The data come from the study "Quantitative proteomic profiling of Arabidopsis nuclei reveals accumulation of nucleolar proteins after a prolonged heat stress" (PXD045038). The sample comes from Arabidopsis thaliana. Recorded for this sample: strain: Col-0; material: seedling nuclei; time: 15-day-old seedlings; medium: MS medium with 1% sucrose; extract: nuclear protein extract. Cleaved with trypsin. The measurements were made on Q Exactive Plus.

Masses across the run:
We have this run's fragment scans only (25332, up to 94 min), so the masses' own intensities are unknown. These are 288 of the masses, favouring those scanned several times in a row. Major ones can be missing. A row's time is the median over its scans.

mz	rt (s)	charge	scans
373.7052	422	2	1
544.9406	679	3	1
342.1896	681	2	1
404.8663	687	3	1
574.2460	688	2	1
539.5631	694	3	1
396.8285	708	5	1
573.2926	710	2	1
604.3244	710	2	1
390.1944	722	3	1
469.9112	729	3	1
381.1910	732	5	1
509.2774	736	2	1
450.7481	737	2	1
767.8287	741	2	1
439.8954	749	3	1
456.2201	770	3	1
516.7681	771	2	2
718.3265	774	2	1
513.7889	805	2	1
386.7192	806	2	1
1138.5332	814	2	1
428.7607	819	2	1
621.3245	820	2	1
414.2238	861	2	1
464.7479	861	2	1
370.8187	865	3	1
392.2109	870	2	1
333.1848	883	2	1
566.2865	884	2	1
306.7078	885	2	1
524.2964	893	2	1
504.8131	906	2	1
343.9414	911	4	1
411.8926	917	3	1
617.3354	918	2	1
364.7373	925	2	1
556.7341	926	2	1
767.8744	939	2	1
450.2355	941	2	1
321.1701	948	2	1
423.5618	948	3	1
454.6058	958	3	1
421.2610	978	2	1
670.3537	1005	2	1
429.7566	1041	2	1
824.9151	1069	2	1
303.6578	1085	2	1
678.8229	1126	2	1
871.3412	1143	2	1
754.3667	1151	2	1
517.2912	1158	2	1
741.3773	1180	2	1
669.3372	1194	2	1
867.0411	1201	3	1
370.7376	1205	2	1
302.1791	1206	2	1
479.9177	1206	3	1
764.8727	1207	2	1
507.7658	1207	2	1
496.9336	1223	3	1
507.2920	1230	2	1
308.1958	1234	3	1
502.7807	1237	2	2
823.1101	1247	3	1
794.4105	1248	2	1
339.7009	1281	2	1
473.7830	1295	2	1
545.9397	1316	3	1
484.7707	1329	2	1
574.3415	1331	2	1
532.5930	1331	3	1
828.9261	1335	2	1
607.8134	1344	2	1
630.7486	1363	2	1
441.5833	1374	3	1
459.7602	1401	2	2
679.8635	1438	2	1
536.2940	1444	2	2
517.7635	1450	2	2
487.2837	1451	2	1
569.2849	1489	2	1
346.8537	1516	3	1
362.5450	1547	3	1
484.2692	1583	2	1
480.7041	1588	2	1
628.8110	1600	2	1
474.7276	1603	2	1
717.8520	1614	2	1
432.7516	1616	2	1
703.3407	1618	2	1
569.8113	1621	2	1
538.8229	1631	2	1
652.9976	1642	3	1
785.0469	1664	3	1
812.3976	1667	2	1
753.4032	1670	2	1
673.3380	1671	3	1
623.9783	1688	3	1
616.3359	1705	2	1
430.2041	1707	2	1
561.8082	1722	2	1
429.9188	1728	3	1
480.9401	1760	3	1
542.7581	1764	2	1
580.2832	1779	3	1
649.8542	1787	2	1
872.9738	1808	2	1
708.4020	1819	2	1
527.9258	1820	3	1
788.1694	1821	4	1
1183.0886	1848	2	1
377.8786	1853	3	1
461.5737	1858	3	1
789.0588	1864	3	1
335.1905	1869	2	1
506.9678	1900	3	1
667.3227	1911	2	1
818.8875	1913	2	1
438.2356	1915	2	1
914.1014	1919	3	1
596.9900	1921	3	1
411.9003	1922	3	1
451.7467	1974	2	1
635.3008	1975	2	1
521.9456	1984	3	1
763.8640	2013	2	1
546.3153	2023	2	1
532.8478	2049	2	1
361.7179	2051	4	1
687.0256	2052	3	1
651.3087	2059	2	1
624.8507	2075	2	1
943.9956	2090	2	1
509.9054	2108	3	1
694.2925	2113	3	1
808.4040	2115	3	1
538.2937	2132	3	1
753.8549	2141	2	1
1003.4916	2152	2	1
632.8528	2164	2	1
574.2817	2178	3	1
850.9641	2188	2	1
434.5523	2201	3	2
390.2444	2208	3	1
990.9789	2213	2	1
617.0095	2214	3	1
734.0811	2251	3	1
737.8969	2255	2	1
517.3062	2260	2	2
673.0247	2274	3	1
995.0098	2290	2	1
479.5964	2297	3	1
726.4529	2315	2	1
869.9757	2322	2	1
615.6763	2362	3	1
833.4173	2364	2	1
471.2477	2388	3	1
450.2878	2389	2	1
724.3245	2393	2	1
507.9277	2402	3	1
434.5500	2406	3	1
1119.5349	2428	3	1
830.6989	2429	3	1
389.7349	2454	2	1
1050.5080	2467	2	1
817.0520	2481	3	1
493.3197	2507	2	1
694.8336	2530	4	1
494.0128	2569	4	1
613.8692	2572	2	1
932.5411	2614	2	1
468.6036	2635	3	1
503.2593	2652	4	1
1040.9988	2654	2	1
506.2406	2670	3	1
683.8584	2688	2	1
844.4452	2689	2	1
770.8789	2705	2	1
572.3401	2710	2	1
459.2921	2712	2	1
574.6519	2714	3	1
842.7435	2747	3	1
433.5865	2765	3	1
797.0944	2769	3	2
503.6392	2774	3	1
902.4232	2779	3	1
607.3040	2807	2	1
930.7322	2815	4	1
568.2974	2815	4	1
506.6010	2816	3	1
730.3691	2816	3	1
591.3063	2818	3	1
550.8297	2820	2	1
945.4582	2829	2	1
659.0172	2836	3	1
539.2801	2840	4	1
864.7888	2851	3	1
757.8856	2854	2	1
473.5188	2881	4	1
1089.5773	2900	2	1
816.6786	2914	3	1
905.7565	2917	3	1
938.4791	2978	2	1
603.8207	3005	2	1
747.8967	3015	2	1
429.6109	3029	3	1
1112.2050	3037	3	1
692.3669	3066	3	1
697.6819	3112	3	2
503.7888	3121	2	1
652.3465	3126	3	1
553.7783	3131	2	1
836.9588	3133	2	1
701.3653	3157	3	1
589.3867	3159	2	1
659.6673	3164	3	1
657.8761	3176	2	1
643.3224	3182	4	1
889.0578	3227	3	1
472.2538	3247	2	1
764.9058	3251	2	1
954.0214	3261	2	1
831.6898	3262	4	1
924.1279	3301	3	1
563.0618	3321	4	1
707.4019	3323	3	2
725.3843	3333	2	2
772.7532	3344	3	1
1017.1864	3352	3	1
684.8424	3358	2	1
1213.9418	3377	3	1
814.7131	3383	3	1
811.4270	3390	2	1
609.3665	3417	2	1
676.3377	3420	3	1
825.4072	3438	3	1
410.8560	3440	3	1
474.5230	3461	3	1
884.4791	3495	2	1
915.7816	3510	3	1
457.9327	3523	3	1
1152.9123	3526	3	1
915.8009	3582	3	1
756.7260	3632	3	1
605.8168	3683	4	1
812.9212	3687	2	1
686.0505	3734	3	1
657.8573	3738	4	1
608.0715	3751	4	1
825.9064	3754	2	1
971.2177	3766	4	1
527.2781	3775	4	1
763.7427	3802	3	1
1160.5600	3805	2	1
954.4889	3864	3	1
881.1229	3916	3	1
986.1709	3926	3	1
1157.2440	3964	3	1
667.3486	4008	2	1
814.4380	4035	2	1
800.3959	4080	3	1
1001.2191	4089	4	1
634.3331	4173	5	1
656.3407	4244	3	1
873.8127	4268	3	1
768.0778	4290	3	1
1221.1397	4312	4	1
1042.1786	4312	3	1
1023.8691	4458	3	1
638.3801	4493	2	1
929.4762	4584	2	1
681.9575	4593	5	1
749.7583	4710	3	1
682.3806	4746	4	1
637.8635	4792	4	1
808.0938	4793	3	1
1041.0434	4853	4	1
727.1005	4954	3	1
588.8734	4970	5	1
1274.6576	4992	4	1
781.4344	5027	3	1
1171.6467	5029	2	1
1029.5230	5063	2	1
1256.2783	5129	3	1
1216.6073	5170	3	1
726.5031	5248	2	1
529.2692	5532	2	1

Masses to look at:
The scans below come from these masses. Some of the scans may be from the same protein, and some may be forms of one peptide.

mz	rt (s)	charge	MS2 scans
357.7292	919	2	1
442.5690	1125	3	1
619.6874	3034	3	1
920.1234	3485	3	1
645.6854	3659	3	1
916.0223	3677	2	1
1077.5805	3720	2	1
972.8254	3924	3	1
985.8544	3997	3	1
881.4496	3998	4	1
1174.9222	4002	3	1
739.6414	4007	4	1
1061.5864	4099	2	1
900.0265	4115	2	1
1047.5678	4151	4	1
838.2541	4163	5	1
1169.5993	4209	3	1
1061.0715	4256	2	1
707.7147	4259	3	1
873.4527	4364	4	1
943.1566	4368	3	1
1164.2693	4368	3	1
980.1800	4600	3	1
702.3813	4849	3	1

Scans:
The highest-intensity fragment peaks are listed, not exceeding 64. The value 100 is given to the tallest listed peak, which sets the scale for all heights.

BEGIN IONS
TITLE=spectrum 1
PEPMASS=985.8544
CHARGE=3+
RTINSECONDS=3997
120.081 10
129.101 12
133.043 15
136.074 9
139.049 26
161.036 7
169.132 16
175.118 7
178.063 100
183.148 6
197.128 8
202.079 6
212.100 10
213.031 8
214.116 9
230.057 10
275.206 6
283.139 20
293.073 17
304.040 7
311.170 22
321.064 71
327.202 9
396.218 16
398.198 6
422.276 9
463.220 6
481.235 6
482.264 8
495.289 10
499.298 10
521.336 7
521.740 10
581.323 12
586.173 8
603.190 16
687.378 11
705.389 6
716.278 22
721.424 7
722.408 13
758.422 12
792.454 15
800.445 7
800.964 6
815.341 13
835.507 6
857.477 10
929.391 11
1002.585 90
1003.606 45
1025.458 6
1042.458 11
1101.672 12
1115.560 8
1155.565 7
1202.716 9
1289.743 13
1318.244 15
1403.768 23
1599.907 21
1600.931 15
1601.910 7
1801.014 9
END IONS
Explained peaks:
120.081  immonium F
129.101  y1-H2O
133.043  a1
169.132  internal-PV-CO
197.128  internal-PV
212.100  internal-PN
214.116  internal-VN
275.206  y2
283.139  internal-PNA
293.073  a2
311.170  internal-NPV
321.064  b2
327.202  internal-IVN
398.198  internal-SNPV
422.276  y3
495.289  internal-PNAIV
521.336  y4
581.323  internal-PIAAEV
586.173  b5-NH3
603.190  b5
716.278  b6
721.424  y6
792.454  y7
800.445  y15^2
815.341  b7
857.477  y16^2
929.391  b8
1002.585  y9
1025.458  b9-NH3
1042.458  b9
1101.672  y10
1155.565  b10
1202.716  y11
1289.743  y12
1318.244  y25^2
1403.768  y13
1599.907  y15
1801.014  y17
Candidate peptides:
  C(+57.02)C(+57.02)PNAIVNLISNPVNSTVPIAAEVFKK, probability 99%
From: Malate dehydrogenase 2, peroxisomal (PMDH2, Q9ZP05)

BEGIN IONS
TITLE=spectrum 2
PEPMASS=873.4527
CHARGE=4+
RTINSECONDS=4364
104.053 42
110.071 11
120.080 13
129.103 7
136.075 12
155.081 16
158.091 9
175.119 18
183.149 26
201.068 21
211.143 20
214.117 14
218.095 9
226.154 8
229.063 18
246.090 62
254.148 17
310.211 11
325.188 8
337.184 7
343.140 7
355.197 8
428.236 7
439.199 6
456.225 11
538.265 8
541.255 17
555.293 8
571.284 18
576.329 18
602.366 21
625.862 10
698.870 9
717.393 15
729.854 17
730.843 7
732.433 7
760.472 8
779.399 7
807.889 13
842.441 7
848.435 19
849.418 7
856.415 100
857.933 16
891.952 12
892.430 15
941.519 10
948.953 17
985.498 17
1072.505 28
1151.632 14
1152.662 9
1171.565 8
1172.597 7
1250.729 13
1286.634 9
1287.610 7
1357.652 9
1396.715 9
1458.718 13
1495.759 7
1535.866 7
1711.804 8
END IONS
Explained peaks:
104.053  immonium M
110.071  immonium H
136.075  immonium Y
155.081  internal-PG
158.091  y1-NH3
175.119  y1
183.149  internal-PL-CO
211.143  internal-PL
214.117  internal-VN
218.095  a2
229.063  b2-NH3
246.090  b2
254.148  internal-PGV
310.211  internal-PLV
325.188  internal-NPL
343.140  b3
355.197  internal-PGVT
428.236  a4
439.199  b4-NH3
456.225  b4
538.265  b5-NH3
555.293  b5
571.284  y17^3
602.366  y6
698.870  b12^2
717.393  y7
729.854  y14^2
779.399  y15^2
807.889  y16^2
848.435  y8
856.415  y17^2
891.952  y18^2
948.953  y19^2
985.498  y9
1072.505  y10
1286.634  y12
1357.652  y13
1396.715  b12
1458.718  y14
1495.759  b28^2
Candidate peptides:
  MNPLVSLLHLYDVVNAPGVTADVSHMDTGAVVR, probability 99%
From: Malate dehydrogenase 2, peroxisomal (PMDH2, Q9ZP05)

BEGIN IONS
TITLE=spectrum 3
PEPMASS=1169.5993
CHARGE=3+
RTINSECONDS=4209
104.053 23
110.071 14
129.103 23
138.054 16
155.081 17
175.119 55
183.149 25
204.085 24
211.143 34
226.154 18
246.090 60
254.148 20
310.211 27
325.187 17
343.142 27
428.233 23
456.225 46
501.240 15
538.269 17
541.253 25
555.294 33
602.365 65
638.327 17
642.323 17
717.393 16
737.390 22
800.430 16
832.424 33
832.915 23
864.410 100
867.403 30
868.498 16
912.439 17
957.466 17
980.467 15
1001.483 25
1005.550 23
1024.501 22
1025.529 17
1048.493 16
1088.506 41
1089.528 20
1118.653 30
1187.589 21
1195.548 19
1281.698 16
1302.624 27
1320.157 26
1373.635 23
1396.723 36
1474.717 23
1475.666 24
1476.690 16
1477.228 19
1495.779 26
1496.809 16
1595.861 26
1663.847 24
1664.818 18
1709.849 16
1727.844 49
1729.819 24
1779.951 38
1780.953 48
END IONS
Compared with scan 2, the neutral mass is about 15.99 Da heavier. Shared peaks include scan 2's b2, b3, b4, b5, b12, y1, y6 and y7. Moved by the same mass: scan 2's y8 to 864.410, y9 to 1001.483, y10 to 1088.506, y12 to 1302.624, y13 to 1373.635.
Explained peaks:
104.053  immonium M
110.071  immonium H
155.081  internal-PG
175.119  y1
183.149  internal-PL-CO
211.143  internal-PL
246.090  b2
254.148  internal-PGV
310.211  internal-PLV
325.187  internal-NPL
343.142  b3
428.233  a4
456.225  b4
501.240  y9^2
538.269  b5-NH3
555.294  b5
602.365  y6
642.323  b6
717.393  y7
737.390  b7-H2O
864.410  y8
868.498  b8
1001.483  y9
1005.550  b9
1088.506  y10
1118.653  b10
1187.589  y11
1281.698  b11
1302.624  y12
1320.157  y25^2
1373.635  y13
1396.723  b12
1474.717  y14
1495.779  b13
1709.849  y17-H2O
1727.844  y17
1779.951  b16
1780.953  b16 isotope
Candidate peptides:
  MNPLVSLLHLYDVVNAPGVTADVSHM(+15.99)DTGAVVR, probability 99%
From: Malate dehydrogenase 2, peroxisomal (PMDH2, Q9ZP05)

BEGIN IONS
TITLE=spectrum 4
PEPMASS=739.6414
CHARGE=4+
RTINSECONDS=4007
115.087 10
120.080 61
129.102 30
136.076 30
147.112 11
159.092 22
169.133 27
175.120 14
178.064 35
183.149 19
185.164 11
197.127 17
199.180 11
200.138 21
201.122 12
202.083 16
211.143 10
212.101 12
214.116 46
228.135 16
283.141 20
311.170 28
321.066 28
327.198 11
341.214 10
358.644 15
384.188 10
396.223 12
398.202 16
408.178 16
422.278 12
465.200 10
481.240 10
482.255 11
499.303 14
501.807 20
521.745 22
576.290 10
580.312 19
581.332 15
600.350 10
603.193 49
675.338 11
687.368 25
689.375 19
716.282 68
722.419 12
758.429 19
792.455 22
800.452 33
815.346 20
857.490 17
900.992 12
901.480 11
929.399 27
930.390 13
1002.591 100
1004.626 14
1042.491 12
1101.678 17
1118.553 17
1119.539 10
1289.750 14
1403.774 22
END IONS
Same neutral mass as scan 1, in a different charge state and at about the same time. Shared peaks include scan 1's y3, y7, y9, y10, y12, y13, y15^2 and y16^2.
Explained peaks:
120.080  immonium F
129.102  y1-H2O
147.112  y1
169.133  internal-PV-CO
183.149  internal-PI-CO
197.127  internal-PV
200.138  internal-NL-CO
201.122  internal-IS
202.083  internal-SN
211.143  internal-PI
212.101  internal-PN
214.116  internal-VN
228.135  internal-NL
283.141  internal-PNA
311.170  internal-NPV
321.066  b2
327.198  internal-IVN
341.214  internal-NLI
396.223  internal-PNAI
398.202  internal-SNPV
422.278  y3
482.255  internal-PIAAE
501.807  y9^2
603.193  b5
716.282  b6
792.455  y7
800.452  y15^2
815.346  b7
857.490  y16^2
900.992  y17^2
929.399  b8
1002.591  y9
1042.491  b9
1101.678  y10
1289.750  y12
1403.774  y13
Candidate peptides:
  C(+57.02)C(+57.02)PNAIVNLISNPVNSTVPIAAEVFKK, probability 99%
From: Malate dehydrogenase 2, peroxisomal (PMDH2, Q9ZP05)

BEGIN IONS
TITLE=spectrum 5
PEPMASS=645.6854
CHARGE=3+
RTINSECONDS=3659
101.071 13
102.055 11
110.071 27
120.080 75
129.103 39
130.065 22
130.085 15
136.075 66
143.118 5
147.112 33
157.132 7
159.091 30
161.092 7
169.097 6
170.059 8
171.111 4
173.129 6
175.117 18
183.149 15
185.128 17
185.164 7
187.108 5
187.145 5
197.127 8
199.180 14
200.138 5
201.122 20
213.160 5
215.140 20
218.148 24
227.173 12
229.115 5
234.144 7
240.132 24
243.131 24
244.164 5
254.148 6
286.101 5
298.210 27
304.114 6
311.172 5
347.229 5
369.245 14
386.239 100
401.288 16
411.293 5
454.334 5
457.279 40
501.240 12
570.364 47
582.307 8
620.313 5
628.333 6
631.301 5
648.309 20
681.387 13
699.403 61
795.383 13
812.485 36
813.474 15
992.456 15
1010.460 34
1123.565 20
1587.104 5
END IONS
Explained peaks:
101.071  immonium Q
102.055  immonium E
110.071  immonium H
120.080  immonium F
129.103  y1-H2O
130.085  y1-NH3
136.075  immonium Y
147.112  y1
157.132  internal-IA-CO
169.097  internal-AP
185.128  internal-IA
199.180  internal-IL-CO
200.138  y2-H2O
201.122  y2-NH3
215.140  internal-LE-CO
218.148  y2
227.173  internal-IL
240.132  internal-APA
243.131  internal-LE
311.172  internal-APAA
386.239  y4
457.279  y5
501.240  b4
570.364  y6
620.313  a5
648.309  b5
681.387  y7-H2O
699.403  y7
795.383  b6
812.485  y8
992.456  b8-H2O
1010.460  b8
1123.565  b9
Candidate peptides:
  YSLHFFSQILEIAPAAK, probability 99%
From: Anaerobic nitrite reductase AHB2 (AHB2, O24521)

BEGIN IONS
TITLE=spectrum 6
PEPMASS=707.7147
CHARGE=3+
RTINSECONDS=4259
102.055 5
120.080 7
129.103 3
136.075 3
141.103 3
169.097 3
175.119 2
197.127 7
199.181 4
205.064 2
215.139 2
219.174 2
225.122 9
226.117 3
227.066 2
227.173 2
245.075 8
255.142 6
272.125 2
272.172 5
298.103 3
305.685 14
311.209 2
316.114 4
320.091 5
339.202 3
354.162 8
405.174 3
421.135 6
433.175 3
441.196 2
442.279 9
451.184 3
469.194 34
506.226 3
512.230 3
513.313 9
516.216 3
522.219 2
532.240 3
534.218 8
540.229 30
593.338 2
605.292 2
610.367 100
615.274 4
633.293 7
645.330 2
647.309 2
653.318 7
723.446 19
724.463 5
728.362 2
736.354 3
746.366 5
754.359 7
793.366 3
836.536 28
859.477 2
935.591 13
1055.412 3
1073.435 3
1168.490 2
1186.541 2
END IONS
Explained peaks:
102.055  immonium E
141.103  internal-PA-CO
169.097  internal-PA
175.119  y1
197.127  a2
199.181  internal-II-CO
205.064  internal-GM(+15.99)
215.139  internal-LT
225.122  b2
226.117  internal-PAG
227.066  internal-ED-H2O
227.173  internal-II
245.075  internal-ED
255.142  y2-NH3
272.172  y2
298.103  internal-EDA-H2O
305.685  y6^2
316.114  internal-EDA
320.091  internal-GM(+15.99)D
339.202  internal-IPAG
354.162  b3
421.135  internal-TGM(+15.99)D
433.175  internal-GM(+15.99)DL
441.196  a4
442.279  y4
451.184  b4-H2O
469.194  b4
512.230  a5
513.313  y5
522.219  b5-H2O
540.229  b5
593.338  y6-NH3
610.367  y6
653.318  b6
723.446  y7
736.354  b7-H2O
754.359  b7
793.366  b8-H2O
836.536  y8
935.591  y9
1073.435  b10
1186.541  b11
Candidate peptides:
  (-17.03)-QLEDALTGM(+15.99)DLVIIPAGIPR, probability 99%
From: Malate dehydrogenase 2, peroxisomal (PMDH2, Q9ZP05)

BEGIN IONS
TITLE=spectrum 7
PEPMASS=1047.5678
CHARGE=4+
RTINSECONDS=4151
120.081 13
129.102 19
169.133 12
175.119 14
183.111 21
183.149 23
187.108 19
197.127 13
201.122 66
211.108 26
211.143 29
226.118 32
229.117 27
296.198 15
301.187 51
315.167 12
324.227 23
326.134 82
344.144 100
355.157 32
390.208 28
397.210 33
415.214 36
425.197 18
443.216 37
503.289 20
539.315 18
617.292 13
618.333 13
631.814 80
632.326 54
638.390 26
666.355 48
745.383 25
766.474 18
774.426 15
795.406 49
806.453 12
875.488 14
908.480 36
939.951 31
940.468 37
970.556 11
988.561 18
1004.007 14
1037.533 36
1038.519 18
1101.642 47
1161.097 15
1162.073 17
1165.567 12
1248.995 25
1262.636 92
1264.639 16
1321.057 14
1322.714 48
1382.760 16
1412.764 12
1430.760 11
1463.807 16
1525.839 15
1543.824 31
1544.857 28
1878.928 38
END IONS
Explained peaks:
120.081  immonium F
169.133  internal-VP-CO
175.119  y1
183.149  internal-LP-CO
197.127  internal-VP
201.122  a2
211.108  b2-H2O
211.143  internal-LP
226.118  internal-PQ
229.117  b2
296.198  internal-VPV
315.167  internal-SQV
324.227  internal-ILP
326.134  b3-H2O
344.144  b3
355.157  internal-PQE
390.208  y3
415.214  a4
425.197  b4-H2O
443.216  b4
503.289  y4
539.315  internal-PLLSQ
617.292  internal-PPSSFT
631.814  y10^2
638.390  internal-PLLSQV
666.355  y5
745.383  y19^3
795.406  y6
908.480  y7
939.951  y16^2
1004.007  y17^2
1037.533  y8
1161.097  y20^2
1165.567  y9
1248.995  y35^3
1262.636  y10
1322.714  y23^2
1412.764  b28^2
1430.760  b15
1525.839  b16-H2O
1543.824  b16
1878.928  y16
Candidate peptides:
  EVDVPVVGGHAGVTILPLLSQVKPPSSFTPQEIEYLTNR, probability 99%
From: Malate dehydrogenase 2, peroxisomal (PMDH2, Q9ZP05)

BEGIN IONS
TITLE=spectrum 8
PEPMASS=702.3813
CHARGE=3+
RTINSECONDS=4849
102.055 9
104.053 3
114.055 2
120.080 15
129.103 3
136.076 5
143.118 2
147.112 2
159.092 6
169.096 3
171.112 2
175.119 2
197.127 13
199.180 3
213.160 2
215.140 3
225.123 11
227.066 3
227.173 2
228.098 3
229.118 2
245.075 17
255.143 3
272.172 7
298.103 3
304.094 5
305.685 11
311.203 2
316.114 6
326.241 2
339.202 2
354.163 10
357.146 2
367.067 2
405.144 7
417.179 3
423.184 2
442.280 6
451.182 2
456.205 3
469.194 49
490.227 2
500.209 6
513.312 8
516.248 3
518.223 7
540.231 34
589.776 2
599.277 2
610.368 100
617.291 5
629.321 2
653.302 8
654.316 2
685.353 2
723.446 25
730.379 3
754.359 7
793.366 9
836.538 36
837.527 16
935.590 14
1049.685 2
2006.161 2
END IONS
Compared with scan 6, this peptide measures about 16.00 Da lighter. The peaks in common include that scan's y2, y4, y5, y6, y6^2, y7, y8 and y9.
Explained peaks:
102.055  immonium E
104.053  immonium M
143.118  internal-GI-CO
169.096  internal-PA
171.112  internal-GI
175.119  y1
197.127  a2
199.180  internal-II-CO
213.160  internal-LV
215.140  internal-LT
225.123  b2
227.066  internal-ED-H2O
227.173  internal-II
229.118  internal-DL
245.075  internal-ED
255.143  y2-NH3
272.172  y2
298.103  internal-EDA-H2O
304.094  internal-GMD
305.685  y6^2
316.114  internal-EDA
326.241  internal-LVI
339.202  internal-IPAG
354.163  b3
405.144  internal-TGMD
417.179  internal-GMDL
442.280  y4
451.182  b4-H2O
469.194  b4
513.312  y5
540.231  b5
610.368  y6
653.302  b6
723.446  y7
754.359  b7
793.366  b8-H2O
836.538  y8
935.590  y9
Candidate peptides:
  (-17.03)-QLEDALTGMDLVIIPAGIPR, probability 99%
From: Malate dehydrogenase 2, peroxisomal (PMDH2, Q9ZP05)

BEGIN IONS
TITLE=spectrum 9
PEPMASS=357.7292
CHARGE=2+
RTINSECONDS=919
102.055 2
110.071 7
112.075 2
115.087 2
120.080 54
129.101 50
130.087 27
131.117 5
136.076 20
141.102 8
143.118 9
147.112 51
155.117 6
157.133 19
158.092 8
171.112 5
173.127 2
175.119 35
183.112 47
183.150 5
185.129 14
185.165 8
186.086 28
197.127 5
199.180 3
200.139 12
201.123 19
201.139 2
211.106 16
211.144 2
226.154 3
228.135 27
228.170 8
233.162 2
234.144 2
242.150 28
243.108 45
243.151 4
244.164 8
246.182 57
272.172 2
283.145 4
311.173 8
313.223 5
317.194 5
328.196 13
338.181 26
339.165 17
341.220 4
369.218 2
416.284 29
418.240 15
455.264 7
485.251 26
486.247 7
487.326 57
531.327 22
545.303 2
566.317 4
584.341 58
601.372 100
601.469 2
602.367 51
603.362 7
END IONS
Explained peaks:
129.101  y1-H2O
130.087  y1-NH3
143.118  internal-GI-CO
147.112  y1
158.092  internal-NA-CO
171.112  internal-GI
186.086  internal-NA
200.139  a2
211.106  b2-NH3
228.135  b2
228.170  y2-H2O
242.150  internal-AGI
243.108  internal-NAG
243.151  internal-AGI isotope
244.164  y5^2
246.182  y2
338.181  b4-H2O
339.165  b4-NH3
341.220  internal-AGIV
416.284  y4
487.326  y5
584.341  y6-NH3
601.372  y6
Candidate peptides:
  INAGIVK, probability 75%
From: Malate dehydrogenase 2, peroxisomal (PMDH2, Q9ZP05) (or a close relative), if the peptide is right

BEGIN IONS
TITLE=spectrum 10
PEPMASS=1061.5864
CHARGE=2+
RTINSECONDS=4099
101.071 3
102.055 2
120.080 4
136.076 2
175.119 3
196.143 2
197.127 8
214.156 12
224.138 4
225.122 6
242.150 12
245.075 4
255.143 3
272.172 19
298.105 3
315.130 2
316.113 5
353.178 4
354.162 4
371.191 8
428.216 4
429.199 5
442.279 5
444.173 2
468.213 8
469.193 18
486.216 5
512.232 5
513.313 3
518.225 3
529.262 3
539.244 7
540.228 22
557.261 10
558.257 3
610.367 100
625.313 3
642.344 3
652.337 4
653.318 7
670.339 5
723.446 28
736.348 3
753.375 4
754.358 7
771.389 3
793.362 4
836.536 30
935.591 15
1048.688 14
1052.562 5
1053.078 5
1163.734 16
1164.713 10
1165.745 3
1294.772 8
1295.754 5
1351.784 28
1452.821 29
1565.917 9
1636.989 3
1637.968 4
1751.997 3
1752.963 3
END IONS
Relative to scan 8, the neutral mass is about 17.04 Da heavier. Recurring here: that scan's y1, y2, y4, y5, y6, y7, y8 and y9. Moved by the same mass: that scan's b3 to 371.191, b5 to 557.261, b6 to 670.339, b7 to 771.389.
Explained peaks:
101.071  a1
102.055  immonium E
175.119  y1
214.156  a2
224.138  b2-H2O
225.122  b2-NH3
242.150  b2
245.075  internal-ED
255.143  y2-NH3
272.172  y2
298.105  internal-EDA-H2O
316.113  internal-EDA
353.178  b3-H2O
354.162  b3-NH3
371.191  b3
429.199  internal-LEDA
442.279  y4
468.213  b4-H2O
469.193  b4-NH3
486.216  b4
513.313  y5
529.262  a5
539.244  b5-H2O
540.228  b5-NH3
557.261  b5
610.367  y6
642.344  a6
652.337  b6-H2O
653.318  b6-NH3
670.339  b6
723.446  y7
753.375  b7-H2O
754.358  b7-NH3
771.389  b7
836.536  y8
935.591  y9
1048.688  y10
1052.562  prec-H2O^2
1053.078  prec-NH3^2
1163.734  y11
1294.772  y12
1351.784  y13
1452.821  y14
1565.917  y15
1751.997  y17
Candidate peptides:
  QLEDALTGMDLVIIPAGIPR, probability 99%
From: Malate dehydrogenase 2, peroxisomal (PMDH2, Q9ZP05)

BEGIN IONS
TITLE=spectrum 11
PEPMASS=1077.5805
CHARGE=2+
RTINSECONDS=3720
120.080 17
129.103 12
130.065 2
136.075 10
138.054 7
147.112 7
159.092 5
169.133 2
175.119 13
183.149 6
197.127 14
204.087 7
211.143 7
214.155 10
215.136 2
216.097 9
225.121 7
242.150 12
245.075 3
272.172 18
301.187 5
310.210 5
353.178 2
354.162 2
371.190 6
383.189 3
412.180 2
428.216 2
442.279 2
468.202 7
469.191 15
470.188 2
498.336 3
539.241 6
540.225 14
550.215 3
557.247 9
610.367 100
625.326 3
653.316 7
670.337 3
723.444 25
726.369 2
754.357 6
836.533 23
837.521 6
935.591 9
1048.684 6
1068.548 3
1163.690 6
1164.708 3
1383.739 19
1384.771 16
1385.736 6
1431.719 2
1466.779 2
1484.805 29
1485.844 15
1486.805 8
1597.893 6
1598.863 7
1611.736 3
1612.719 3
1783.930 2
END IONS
Against scan 10, the neutral mass is about 31.99 Da heavier. The peaks in common include that scan's y1, y2, y4, y6, y7, y8, y9 and y10. Moved by the same mass: scan 10's y14 to 1484.805, y15 to 1597.893.
Explained peaks:
175.119  y1
183.149  internal-IP-CO
197.127  internal-LT-H2O
211.143  internal-IP
214.155  a2
215.136  internal-LT
225.121  b2-NH3
242.150  b2
245.075  internal-ED
272.172  y2
353.178  b3-H2O
354.162  b3-NH3
371.190  b3
442.279  y4
468.202  b4-H2O
469.191  b4-NH3
539.241  b5-H2O
540.225  b5-NH3
557.247  b5
610.367  y6
653.316  b6-NH3
670.337  b6
723.444  y7
754.357  b7-NH3
836.533  y8
935.591  y9
1048.684  y10
1383.739  y13
1431.719  b13
1466.779  y14-H2O
1484.805  y14
1597.893  y15
1783.930  y17
Candidate peptides:
  QLEDALTGM(+31.99)DLVIIPAGIPR, probability 90%
From: Malate dehydrogenase 2, peroxisomal (PMDH2, Q9ZP05)

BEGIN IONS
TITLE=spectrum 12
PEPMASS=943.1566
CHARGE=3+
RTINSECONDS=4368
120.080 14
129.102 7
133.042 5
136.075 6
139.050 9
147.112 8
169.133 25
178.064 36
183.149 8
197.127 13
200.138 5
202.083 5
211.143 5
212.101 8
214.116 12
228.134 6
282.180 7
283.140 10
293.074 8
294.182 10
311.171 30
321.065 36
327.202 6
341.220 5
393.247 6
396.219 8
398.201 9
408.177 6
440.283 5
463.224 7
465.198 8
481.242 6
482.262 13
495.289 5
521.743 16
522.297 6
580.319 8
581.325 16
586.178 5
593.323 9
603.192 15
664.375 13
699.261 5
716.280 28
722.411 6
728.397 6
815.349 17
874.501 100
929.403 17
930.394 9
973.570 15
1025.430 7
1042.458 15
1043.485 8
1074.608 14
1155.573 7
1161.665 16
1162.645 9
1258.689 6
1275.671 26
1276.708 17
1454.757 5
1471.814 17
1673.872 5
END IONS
Compared with scan 4, this peptide measures about 128.09 Da lighter. Recurring here: scan 4's b2, b5, b6, b7, b8 and y1. Shifted by that mass: scan 4's y3 to 294.182 (y2 here), y7 to 664.375 (y6 here), y9 to 874.501 (y8 here), y10 to 973.570 (y9 here), y12 to 1161.665 (y11 here).
Explained peaks:
120.080  immonium F
129.102  y1-H2O
133.042  a1
147.112  y1
183.149  internal-PI-CO
197.127  y3^2
200.138  internal-NL-CO
202.083  internal-SN
211.143  internal-PI
212.101  internal-PN
214.116  internal-VN
228.134  internal-NL
282.180  internal-PIA
283.140  internal-PNA
293.074  a2
294.182  y2
311.171  internal-NPV
321.065  b2
327.202  internal-IVN
393.247  y3
396.219  internal-PNAI
398.201  internal-SNPV
440.283  internal-IVNL
495.289  internal-PNAIV
522.297  y4
581.325  y11^2
586.178  b5-NH3
593.323  y5
603.192  b5
664.375  y6
699.261  b6-NH3
716.280  b6
815.349  b7
874.501  y8
929.403  b8
973.570  y9
1025.430  b9-NH3
1042.458  b9
1074.608  y10
1155.573  b10
1161.665  y11
1258.689  y12-NH3
1275.671  y12
1454.757  y14-NH3
1471.814  y14
Candidate peptides:
  C(+57.02)C(+57.02)PNAIVNLISNPVNSTVPIAAEVFK, probability 99%
From: Malate dehydrogenase 2, peroxisomal (PMDH2, Q9ZP05)

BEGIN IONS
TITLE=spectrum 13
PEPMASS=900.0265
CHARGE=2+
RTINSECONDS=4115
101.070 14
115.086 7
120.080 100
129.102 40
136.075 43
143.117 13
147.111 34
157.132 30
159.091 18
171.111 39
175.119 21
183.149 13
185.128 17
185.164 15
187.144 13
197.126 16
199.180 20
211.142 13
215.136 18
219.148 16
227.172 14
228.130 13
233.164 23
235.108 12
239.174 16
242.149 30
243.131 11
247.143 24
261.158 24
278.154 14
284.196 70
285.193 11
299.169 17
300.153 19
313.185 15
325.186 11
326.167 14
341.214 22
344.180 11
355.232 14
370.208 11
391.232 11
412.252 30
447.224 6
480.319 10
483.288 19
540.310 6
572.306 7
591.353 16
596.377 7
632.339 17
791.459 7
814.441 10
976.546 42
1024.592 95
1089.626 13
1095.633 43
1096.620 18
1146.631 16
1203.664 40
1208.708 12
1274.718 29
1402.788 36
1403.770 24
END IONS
Explained peaks:
101.070  immonium Q
129.102  y1-H2O
143.117  a2
147.111  y1
171.111  b2
242.149  internal-LGA
278.154  y2
284.196  b3
299.169  internal-IGQ
313.185  internal-LGAA
355.232  internal-AILG
391.232  y3
591.353  y5
596.377  b7
791.459  y7
976.546  y9
1089.626  y10
1095.633  b13
1203.664  y12
1208.708  b14
1274.718  y13
1402.788  y15
Candidate peptides:
  VAILGAAGGIGQSLSLLMK, probability 99%
From: Malate dehydrogenase 2, peroxisomal (PMDH2, Q9ZP05)

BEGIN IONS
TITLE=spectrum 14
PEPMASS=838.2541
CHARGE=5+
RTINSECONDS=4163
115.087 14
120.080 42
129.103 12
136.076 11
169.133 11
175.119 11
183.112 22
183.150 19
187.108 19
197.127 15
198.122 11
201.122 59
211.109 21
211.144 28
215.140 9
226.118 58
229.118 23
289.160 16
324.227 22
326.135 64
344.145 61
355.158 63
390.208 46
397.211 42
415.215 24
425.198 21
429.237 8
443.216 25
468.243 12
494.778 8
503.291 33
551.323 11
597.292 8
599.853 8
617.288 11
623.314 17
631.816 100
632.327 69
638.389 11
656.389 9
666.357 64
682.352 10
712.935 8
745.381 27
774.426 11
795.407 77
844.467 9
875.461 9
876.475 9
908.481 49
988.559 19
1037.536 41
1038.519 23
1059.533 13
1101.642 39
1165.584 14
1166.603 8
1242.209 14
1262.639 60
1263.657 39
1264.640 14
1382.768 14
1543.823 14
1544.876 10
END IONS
The same neutral mass as scan 7, in a different charge state and at about the same time. Shared peaks include scan 7's y5, y6, y7, y8, y9, y10, y10^2 and y19^3.
Explained peaks:
120.080  immonium F
136.076  immonium Y
169.133  internal-VP-CO
175.119  y1
183.150  internal-LP-CO
197.127  internal-VP
198.122  internal-PQ-CO
201.122  a2
211.109  b2-H2O
211.144  internal-LP
215.140  internal-TI
226.118  internal-PQ
229.118  b2
289.160  y2
324.227  internal-ILP
326.135  b3-H2O
344.145  b3
390.208  y3
425.198  b4-H2O
443.216  b4
468.243  internal-PQEI
503.291  y4
597.292  internal-PQEIE
617.288  internal-PPSSFT
623.314  y10-NH3^2
631.816  y10^2
638.389  internal-PLLSQV
666.357  y5
682.352  y11^2
745.381  y19^3
795.407  y6
908.481  y7
1037.536  y8
1165.584  y9
1262.639  y10
1543.823  b16
Candidate peptides:
  EVDVPVVGGHAGVTILPLLSQVKPPSSFTPQEIEYLTNR, probability 90%
From: Malate dehydrogenase 2, peroxisomal (PMDH2, Q9ZP05)

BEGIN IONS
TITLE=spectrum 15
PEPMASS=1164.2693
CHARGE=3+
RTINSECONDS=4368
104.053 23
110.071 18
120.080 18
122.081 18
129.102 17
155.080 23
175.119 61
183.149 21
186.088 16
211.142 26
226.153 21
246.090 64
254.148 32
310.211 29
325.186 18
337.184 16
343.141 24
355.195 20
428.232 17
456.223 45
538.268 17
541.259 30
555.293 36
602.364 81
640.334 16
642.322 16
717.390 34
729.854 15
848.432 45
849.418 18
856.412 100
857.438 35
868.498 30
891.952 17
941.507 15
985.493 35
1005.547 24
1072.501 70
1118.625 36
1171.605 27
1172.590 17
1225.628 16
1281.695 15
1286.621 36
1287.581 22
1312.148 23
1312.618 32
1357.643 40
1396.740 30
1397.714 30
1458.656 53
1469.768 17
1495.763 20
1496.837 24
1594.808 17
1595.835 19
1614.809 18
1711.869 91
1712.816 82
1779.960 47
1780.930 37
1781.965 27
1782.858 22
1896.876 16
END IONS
The same neutral mass as scan 2, in a different charge state and at about the same time. Shared peaks include scan 2's y8, y9, y10, y12, y13, y14^2, y17^2 and y18^2.
Explained peaks:
104.053  immonium M
110.071  immonium H
155.080  internal-PG
175.119  y1
183.149  internal-PL-CO
186.088  internal-NA
211.142  internal-PL
246.090  b2
254.148  internal-PGV
310.211  internal-PLV
325.186  internal-NPL
343.141  b3
355.195  internal-PGVT
428.232  a4
456.223  b4
538.268  b5-NH3
541.259  internal-PGVTAD
555.293  b5
602.364  y6
642.322  b6
717.390  y7
729.854  y14^2
848.432  y8
856.412  y17^2
868.498  b8
891.952  y18^2
985.493  y9
1005.547  b9
1072.501  y10
1118.625  b10
1171.605  y11
1281.695  b11
1286.621  y12
1312.148  y25^2
1357.643  y13
1396.740  b12
1495.763  b28^2
1614.809  y16
1711.869  y17
1779.960  b16
1782.858  y18
Candidate peptides:
  MNPLVSLLHLYDVVNAPGVTADVSHMDTGAVVR, probability 99%
From: Malate dehydrogenase 2, peroxisomal (PMDH2, Q9ZP05)

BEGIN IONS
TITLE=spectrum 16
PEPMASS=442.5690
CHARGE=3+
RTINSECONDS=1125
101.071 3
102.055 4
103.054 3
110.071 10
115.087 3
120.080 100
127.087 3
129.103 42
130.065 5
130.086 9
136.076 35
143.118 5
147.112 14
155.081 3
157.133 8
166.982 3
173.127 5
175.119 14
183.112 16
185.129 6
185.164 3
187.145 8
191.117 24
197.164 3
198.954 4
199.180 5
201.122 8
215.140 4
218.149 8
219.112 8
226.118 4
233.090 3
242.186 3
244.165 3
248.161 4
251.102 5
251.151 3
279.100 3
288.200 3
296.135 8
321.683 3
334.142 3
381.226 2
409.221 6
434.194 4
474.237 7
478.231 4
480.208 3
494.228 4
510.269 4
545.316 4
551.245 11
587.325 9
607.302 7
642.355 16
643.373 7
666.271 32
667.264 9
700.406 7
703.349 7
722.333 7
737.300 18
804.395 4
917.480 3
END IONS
Explained peaks:
101.071  immonium Q
102.055  immonium E
110.071  immonium H
129.103  y1-H2O
130.086  y1-NH3
147.112  y1
173.127  a2
183.112  b2-H2O
201.122  b2
218.149  y2
244.165  a3
381.226  a4
409.221  b4
478.231  y4
703.349  y6
804.395  y7
917.480  y8
Candidate peptides:
  ISAHLTPQMEAK, probability 99%
From: Malate dehydrogenase 2, peroxisomal (PMDH2, Q9ZP05)

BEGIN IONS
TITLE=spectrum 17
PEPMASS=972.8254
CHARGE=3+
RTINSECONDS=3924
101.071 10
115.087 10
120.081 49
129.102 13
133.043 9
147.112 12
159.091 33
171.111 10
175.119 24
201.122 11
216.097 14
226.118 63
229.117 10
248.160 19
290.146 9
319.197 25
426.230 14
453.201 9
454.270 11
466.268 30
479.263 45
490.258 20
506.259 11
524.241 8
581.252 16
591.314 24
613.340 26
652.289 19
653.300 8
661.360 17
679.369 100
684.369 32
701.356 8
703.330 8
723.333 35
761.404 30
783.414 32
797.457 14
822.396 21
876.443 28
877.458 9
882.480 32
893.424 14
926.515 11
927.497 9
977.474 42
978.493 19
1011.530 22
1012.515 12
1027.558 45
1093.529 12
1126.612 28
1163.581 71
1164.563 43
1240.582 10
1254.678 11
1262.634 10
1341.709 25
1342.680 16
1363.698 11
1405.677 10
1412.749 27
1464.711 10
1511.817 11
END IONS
Explained peaks:
101.071  immonium Q
120.081  immonium F
129.102  y1-H2O
133.043  immonium C(cam)
147.112  y1
171.111  b2
248.160  y2
319.197  y3
466.268  y4
479.263  internal-LAFF
506.259  b10^2
613.340  y5
684.369  y6
703.330  b13^2
783.414  b8
797.457  y7
882.480  b9
926.515  y8
1011.530  b10
1027.558  y9
1126.612  y10
1240.582  b12-H2O
1254.678  y11
1341.709  y12
1405.677  b13
1412.749  y13
1511.817  y14
Candidate peptides:
  GLRGDANVVEC(+57.02)SFVASQVTELAFFATK, probability 99%
From: Malate dehydrogenase 2, peroxisomal (PMDH2, Q9ZP05)

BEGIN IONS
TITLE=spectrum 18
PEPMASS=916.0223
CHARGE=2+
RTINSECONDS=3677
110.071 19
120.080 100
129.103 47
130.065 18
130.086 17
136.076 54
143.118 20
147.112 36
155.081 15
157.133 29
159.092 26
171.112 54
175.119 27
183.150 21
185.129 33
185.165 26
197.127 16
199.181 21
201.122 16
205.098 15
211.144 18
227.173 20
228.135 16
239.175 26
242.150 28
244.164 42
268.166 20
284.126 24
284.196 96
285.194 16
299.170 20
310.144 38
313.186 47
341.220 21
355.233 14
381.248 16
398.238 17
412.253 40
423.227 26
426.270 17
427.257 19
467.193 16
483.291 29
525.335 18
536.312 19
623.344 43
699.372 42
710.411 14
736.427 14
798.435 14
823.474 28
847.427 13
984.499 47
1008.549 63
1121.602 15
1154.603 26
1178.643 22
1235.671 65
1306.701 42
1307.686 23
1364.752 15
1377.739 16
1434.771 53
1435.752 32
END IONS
Relative to scan 13, this peptide measures about 31.99 Da heavier. The peaks in common include that scan's b2, b3 and y1. Shifted by that mass: scan 13's y2 to 310.144, y3 to 423.227, y5 to 623.344, y9 to 1008.549, y10 to 1121.602.
Explained peaks:
129.103  y1-H2O
130.086  y1-NH3
143.118  a2
147.112  y1
171.112  b2
228.135  internal-GGI
242.150  internal-LGA
284.196  b3
299.170  internal-IGQ
310.144  y2
313.186  internal-LGAA
355.233  internal-AILG
423.227  y3
525.335  b6
536.312  y4
623.344  y5
710.411  b9
736.427  y6
823.474  y7
1008.549  y9
1121.602  y10
1178.643  y11
1235.671  y12
1306.701  y13
1377.739  y14
1434.771  y15
Candidate peptides:
  VAILGAAGGIGQSLSLLM(+31.99)K, probability 90%
From: Malate dehydrogenase 2, peroxisomal (PMDH2, Q9ZP05)

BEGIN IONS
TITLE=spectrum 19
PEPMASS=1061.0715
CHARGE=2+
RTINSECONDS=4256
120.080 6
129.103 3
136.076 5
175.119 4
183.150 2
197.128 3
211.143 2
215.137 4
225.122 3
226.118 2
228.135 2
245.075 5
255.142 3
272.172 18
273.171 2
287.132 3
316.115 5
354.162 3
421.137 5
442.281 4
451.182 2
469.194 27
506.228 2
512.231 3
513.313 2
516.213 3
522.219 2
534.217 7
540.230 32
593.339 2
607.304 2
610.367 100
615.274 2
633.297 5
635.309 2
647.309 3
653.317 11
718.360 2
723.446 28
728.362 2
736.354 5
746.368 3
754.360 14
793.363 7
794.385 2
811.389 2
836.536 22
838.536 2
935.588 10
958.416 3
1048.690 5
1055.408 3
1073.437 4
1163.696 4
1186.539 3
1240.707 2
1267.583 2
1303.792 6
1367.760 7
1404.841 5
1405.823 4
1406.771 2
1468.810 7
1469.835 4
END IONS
Same neutral mass as scan 6, in a different charge state and at about the same time. Recurring here: scan 6's y1, y2, y4, y5, y6, y7, y8 and y9.
Explained peaks:
175.119  y1
183.150  internal-IP-CO
197.128  a2
211.143  internal-IP
215.137  internal-LT
225.122  b2
226.118  internal-PAG
245.075  internal-ED
255.142  y2-NH3
272.172  y2
316.115  internal-EDA
354.162  b3
421.137  internal-TGM(+15.99)D
442.281  y4
451.182  b4-H2O
469.194  b4
512.231  a5
513.313  y5
522.219  b5-H2O
540.230  b5
593.339  y6-NH3
610.367  y6
635.309  b6-H2O
653.317  b6
723.446  y7
736.354  b7-H2O
754.360  b7
793.363  b8-H2O
811.389  b8
836.536  y8
935.588  y9
958.416  b9
1048.690  y10
1073.437  b10
1163.696  y11
1186.539  b11
1267.583  b12-H2O
1367.760  y13
1468.810  y14
Candidate peptides:
  (-17.03)-QLEDALTGM(+15.99)DLVIIPAGIPR, probability 99%
From: Malate dehydrogenase 2, peroxisomal (PMDH2, Q9ZP05)

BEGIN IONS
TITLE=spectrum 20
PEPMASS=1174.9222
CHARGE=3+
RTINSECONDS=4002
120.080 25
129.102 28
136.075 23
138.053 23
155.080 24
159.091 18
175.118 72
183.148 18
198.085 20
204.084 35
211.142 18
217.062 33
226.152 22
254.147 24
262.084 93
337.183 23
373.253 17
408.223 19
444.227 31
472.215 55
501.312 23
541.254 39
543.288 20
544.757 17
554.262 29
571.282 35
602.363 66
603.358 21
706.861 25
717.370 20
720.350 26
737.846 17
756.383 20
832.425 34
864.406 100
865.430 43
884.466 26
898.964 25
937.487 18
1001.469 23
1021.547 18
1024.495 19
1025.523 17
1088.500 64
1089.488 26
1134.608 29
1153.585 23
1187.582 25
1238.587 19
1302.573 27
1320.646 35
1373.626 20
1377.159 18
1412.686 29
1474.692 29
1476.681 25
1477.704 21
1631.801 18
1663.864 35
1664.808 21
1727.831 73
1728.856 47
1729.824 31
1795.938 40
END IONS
Against scan 3, the neutral mass is about 15.97 Da heavier. Shared peaks include that scan's y1, y6, y9, y10, y11, y13, y14 and y17. Shifted by that mass: scan 3's b10 to 1134.608, b16 to 1795.938.
Explained peaks:
136.075  immonium Y
155.080  internal-PG
175.118  y1
183.148  internal-PL-CO
198.085  b2-CH4SO
211.142  internal-PL
254.147  internal-PGV
262.084  b2
373.253  y3
408.223  b4-CH4SO
444.227  a4
472.215  b4
501.312  y5
544.757  y10^2
554.262  b5-NH3
571.282  b5
602.363  y6
706.861  b12^2
737.846  y14^2
756.383  b13^2
864.406  y17^2
1001.469  y9
1021.547  b9
1088.500  y10
1134.608  b10
1153.585  prec-CH4SO^3
1187.582  y11
1373.626  y13
1474.692  y14
1727.831  y17
1795.938  b16
Candidate peptides:
  M(+15.99)NPLVSLLHLYDVVNAPGVTADVSHM(+15.99)DTGAVVR, probability 90%
From: Malate dehydrogenase 2, peroxisomal (PMDH2, Q9ZP05)

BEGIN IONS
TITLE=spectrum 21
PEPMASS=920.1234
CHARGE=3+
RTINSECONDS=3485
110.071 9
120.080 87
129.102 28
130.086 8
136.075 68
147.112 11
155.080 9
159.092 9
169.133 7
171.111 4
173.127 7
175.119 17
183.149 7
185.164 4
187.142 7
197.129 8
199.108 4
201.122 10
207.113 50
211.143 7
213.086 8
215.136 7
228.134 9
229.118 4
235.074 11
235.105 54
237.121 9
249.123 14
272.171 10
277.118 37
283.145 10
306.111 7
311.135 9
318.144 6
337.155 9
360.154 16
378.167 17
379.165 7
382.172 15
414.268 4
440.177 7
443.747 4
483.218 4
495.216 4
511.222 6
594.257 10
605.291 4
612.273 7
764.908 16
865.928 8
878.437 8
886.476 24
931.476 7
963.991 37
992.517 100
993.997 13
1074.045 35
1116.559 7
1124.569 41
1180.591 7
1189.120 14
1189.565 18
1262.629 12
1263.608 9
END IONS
Explained peaks:
120.080  immonium F
136.075  immonium Y
155.080  internal-GP
169.133  internal-PV-CO
171.111  internal-AV
175.119  y1
197.129  internal-PV
201.122  internal-ID-CO
207.113  a2
229.118  internal-ID
235.105  b2
249.123  internal-FE-CO
272.171  y2
277.118  internal-FE
318.144  internal-YGP
360.154  internal-FET-H2O
378.167  internal-FET
382.172  b3
440.177  internal-YFE
443.747  y7^2
511.222  b4
594.257  b5-H2O
612.273  b5
764.908  y13^2
886.476  y7
963.991  y17^2
992.517  y18^2
1074.045  y19^2
1124.569  y20^2
1180.591  y21-NH3^2
1262.629  y22^2
Candidate peptides:
  AYFETYGPVSDAVIMIDQTTQRPR, probability 90%
From: Putative RNA-binding protein (RBGD2, O22791)

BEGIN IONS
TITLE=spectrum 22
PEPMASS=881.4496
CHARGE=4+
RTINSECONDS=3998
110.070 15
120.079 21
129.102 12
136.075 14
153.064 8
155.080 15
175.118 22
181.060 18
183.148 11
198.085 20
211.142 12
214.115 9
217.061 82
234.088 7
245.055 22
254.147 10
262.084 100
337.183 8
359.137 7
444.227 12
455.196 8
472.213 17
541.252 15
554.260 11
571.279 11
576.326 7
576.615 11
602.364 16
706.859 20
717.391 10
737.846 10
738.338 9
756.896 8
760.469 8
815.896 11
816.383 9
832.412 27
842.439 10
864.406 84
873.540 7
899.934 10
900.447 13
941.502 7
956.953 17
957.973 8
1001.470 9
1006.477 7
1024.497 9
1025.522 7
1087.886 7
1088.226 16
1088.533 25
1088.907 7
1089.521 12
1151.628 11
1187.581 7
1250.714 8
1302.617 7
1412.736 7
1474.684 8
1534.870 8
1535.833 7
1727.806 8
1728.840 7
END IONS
Same neutral mass as scan 20, in a different charge state and at about the same time. Recurring here: scan 20's y1, y6, y9, y11, y14, y14^2, y17 and y17^2.
Explained peaks:
110.070  immonium H
136.075  immonium Y
155.080  internal-PG
175.118  y1
183.148  internal-PL-CO
198.085  b2-CH4SO
211.142  internal-PL
214.115  internal-VN
234.088  a2
245.055  b2-NH3
254.147  internal-PGV
262.084  b2
359.137  b3
444.227  a4
455.196  b4-NH3
472.213  b4
554.260  b5-NH3
571.279  b5
576.615  y17^3
602.364  y6
706.859  b12^2
717.391  y7
737.846  y14^2
815.896  y16^2
832.412  y17-CH4SO^2
864.406  y17^2
899.934  y18^2
956.953  y19^2
1001.470  y9
1006.477  y20^2
1087.886  y31^3
1088.226  y31^3 isotope
1088.533  y10
1187.581  y11
1302.617  y12
1412.736  b12
1474.684  y14
1727.806  y17
Candidate peptides:
  M(+15.99)NPLVSLLHLYDVVNAPGVTADVSHM(+15.99)DTGAVVR, probability 98%
From: Malate dehydrogenase 2, peroxisomal (PMDH2, Q9ZP05)

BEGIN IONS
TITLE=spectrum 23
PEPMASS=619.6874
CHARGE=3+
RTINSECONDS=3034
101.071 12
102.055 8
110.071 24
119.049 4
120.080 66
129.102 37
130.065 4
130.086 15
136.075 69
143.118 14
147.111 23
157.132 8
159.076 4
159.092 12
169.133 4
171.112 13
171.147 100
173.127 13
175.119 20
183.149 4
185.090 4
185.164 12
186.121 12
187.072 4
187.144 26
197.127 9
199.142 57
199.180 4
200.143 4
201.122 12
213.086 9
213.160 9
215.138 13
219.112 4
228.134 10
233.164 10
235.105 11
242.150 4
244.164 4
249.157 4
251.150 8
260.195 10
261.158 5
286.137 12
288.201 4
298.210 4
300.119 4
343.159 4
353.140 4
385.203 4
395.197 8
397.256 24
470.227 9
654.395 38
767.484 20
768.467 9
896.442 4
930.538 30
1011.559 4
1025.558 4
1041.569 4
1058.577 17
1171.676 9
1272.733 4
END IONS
Explained peaks:
101.071  immonium Q
110.071  immonium H
129.102  y1-H2O
130.086  y1-NH3
136.075  immonium Y
143.118  internal-VA-CO
147.111  y1
159.076  internal-AD-CO
171.112  internal-VA
171.147  a2
173.127  internal-SI-CO
187.072  internal-AD
187.144  internal-TL-CO
197.127  internal-TL-H2O
199.142  b2
200.143  b2 isotope
201.122  internal-SI
215.138  internal-TL
242.150  internal-LQ
251.150  internal-IH
260.195  y2
286.137  internal-VAD
298.210  b3
385.203  internal-VVAD
397.256  y3
654.395  y6
767.484  y7
930.538  y8
1041.569  y9-NH3
1171.676  y10
1272.733  y11
Candidate peptides:
  VVVADTTLQYLGSIHLK, probability 99%
From: Anaerobic nitrite reductase AHB2 (AHB2, O24521)

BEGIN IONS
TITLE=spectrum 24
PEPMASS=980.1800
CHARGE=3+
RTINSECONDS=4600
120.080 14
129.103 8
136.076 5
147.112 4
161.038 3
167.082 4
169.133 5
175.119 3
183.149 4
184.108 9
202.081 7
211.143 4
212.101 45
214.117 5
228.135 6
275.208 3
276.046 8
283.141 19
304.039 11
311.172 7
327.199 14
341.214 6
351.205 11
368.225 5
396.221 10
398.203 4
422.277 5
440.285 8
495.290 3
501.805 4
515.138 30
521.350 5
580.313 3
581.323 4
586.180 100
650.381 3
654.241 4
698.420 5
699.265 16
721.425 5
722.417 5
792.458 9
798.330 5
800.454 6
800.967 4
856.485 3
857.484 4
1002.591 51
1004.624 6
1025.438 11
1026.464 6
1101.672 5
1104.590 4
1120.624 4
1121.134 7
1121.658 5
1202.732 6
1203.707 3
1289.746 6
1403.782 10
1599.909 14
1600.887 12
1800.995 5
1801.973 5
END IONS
Against scan 4, this peptide measures about 17.02 Da lighter. The peaks in common include that scan's y7, y9, y9^2, y10, y12, y13, y15^2 and y16^2. Moved by the same mass: that scan's b5 to 586.180, b6 to 699.265, b7 to 798.330.
Explained peaks:
120.080  immonium F
129.103  y1-H2O
147.112  y1
183.149  internal-PI-CO
184.108  internal-NP-CO
202.081  internal-SN
211.143  internal-PI
212.101  internal-NP
214.117  internal-VN
228.135  internal-NL
275.208  y2
311.172  internal-NPV
398.203  internal-SNPV
422.277  y3
440.285  internal-IVNL
501.805  y9^2
515.138  b4
521.350  y4
586.180  b5
650.381  y5
699.265  b6
721.425  y6
792.458  y7
798.330  b7
800.454  y15^2
857.484  y16^2
1002.591  y9
1025.438  b9
1101.672  y10
1120.624  y21^2
1121.134  y21^2 isotope
1202.732  y11
1203.707  y23-H2O^2
1289.746  y12
1403.782  y13
1599.909  y15
1800.995  y17
Candidate peptides:
  C(+57.02)C(+57.02)PN(-17.03)AIVNLISNPVNSTVPIAAEVFKK, probability 75%
From: Malate dehydrogenase 2, peroxisomal (PMDH2, Q9ZP05), if the peptide is right

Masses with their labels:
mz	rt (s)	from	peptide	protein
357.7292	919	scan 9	INAGIVK (uncertain)	PMDH2 (or a close relative), if the peptide is right
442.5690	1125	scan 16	ISAHLTPQMEAK	PMDH2
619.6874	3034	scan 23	VVVADTTLQYLGSIHLK	AHB2
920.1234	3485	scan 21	AYFETYGPVSDAVIMIDQTTQRPR	RBGD2
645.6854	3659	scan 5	YSLHFFSQILEIAPAAK	AHB2
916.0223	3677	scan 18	VAILGAAGGIGQSLSLLM(+31.99)K	PMDH2
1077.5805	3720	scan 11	QLEDALTGM(+31.99)DLVIIPAGIPR	PMDH2
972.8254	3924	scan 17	GLRGDANVVEC(+57.02)SFVASQVTELAFFATK	PMDH2
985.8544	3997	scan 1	C(+57.02)C(+57.02)PNAIVNLISNPVNSTVPIAAEVFKK	PMDH2
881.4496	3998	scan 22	M(+15.99)NPLVSLLHLYDVVNAPGVTADVSHM(+15.99)DTGAVVR	PMDH2
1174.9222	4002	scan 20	M(+15.99)NPLVSLLHLYDVVNAPGVTADVSHM(+15.99)DTGAVVR	PMDH2
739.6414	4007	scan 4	C(+57.02)C(+57.02)PNAIVNLISNPVNSTVPIAAEVFKK	PMDH2
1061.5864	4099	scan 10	QLEDALTGMDLVIIPAGIPR	PMDH2
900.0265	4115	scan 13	VAILGAAGGIGQSLSLLMK	PMDH2
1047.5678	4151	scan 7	EVDVPVVGGHAGVTILPLLSQVKPPSSFTPQEIEYLTNR	PMDH2
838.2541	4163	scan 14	EVDVPVVGGHAGVTILPLLSQVKPPSSFTPQEIEYLTNR	PMDH2
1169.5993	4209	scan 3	MNPLVSLLHLYDVVNAPGVTADVSHM(+15.99)DTGAVVR	PMDH2
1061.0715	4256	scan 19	(-17.03)-QLEDALTGM(+15.99)DLVIIPAGIPR	PMDH2
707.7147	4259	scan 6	(-17.03)-QLEDALTGM(+15.99)DLVIIPAGIPR	PMDH2
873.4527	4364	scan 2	MNPLVSLLHLYDVVNAPGVTADVSHMDTGAVVR	PMDH2
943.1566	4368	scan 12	C(+57.02)C(+57.02)PNAIVNLISNPVNSTVPIAAEVFK	PMDH2
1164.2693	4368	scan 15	MNPLVSLLHLYDVVNAPGVTADVSHMDTGAVVR	PMDH2
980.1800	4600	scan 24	C(+57.02)C(+57.02)PN(-17.03)AIVNLISNPVNSTVPIAAEVFKK (uncertain)	PMDH2, if the peptide is right
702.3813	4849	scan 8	(-17.03)-QLEDALTGMDLVIIPAGIPR	PMDH2

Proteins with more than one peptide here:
- Scans 1, 2, 3, 4, 6, 7, 8, 10, 11, 12, 13, 14, 15, 16, 17, 18, 19, 20 and 22: 8 peptides of Malate dehydrogenase 2, peroxisomal (PMDH2, Q9ZP05). These scans cover residues 14-25, 45-96, 103-122, 149-175, 209-247 and 283-309 of its 354 residues. Scans 9 and 24 may belong here too.
- Scans 5 and 23: 2 peptides of Anaerobic nitrite reductase AHB2 (AHB2, O24521). These scans cover residues 28-44 and 87-103 of its 158 residues.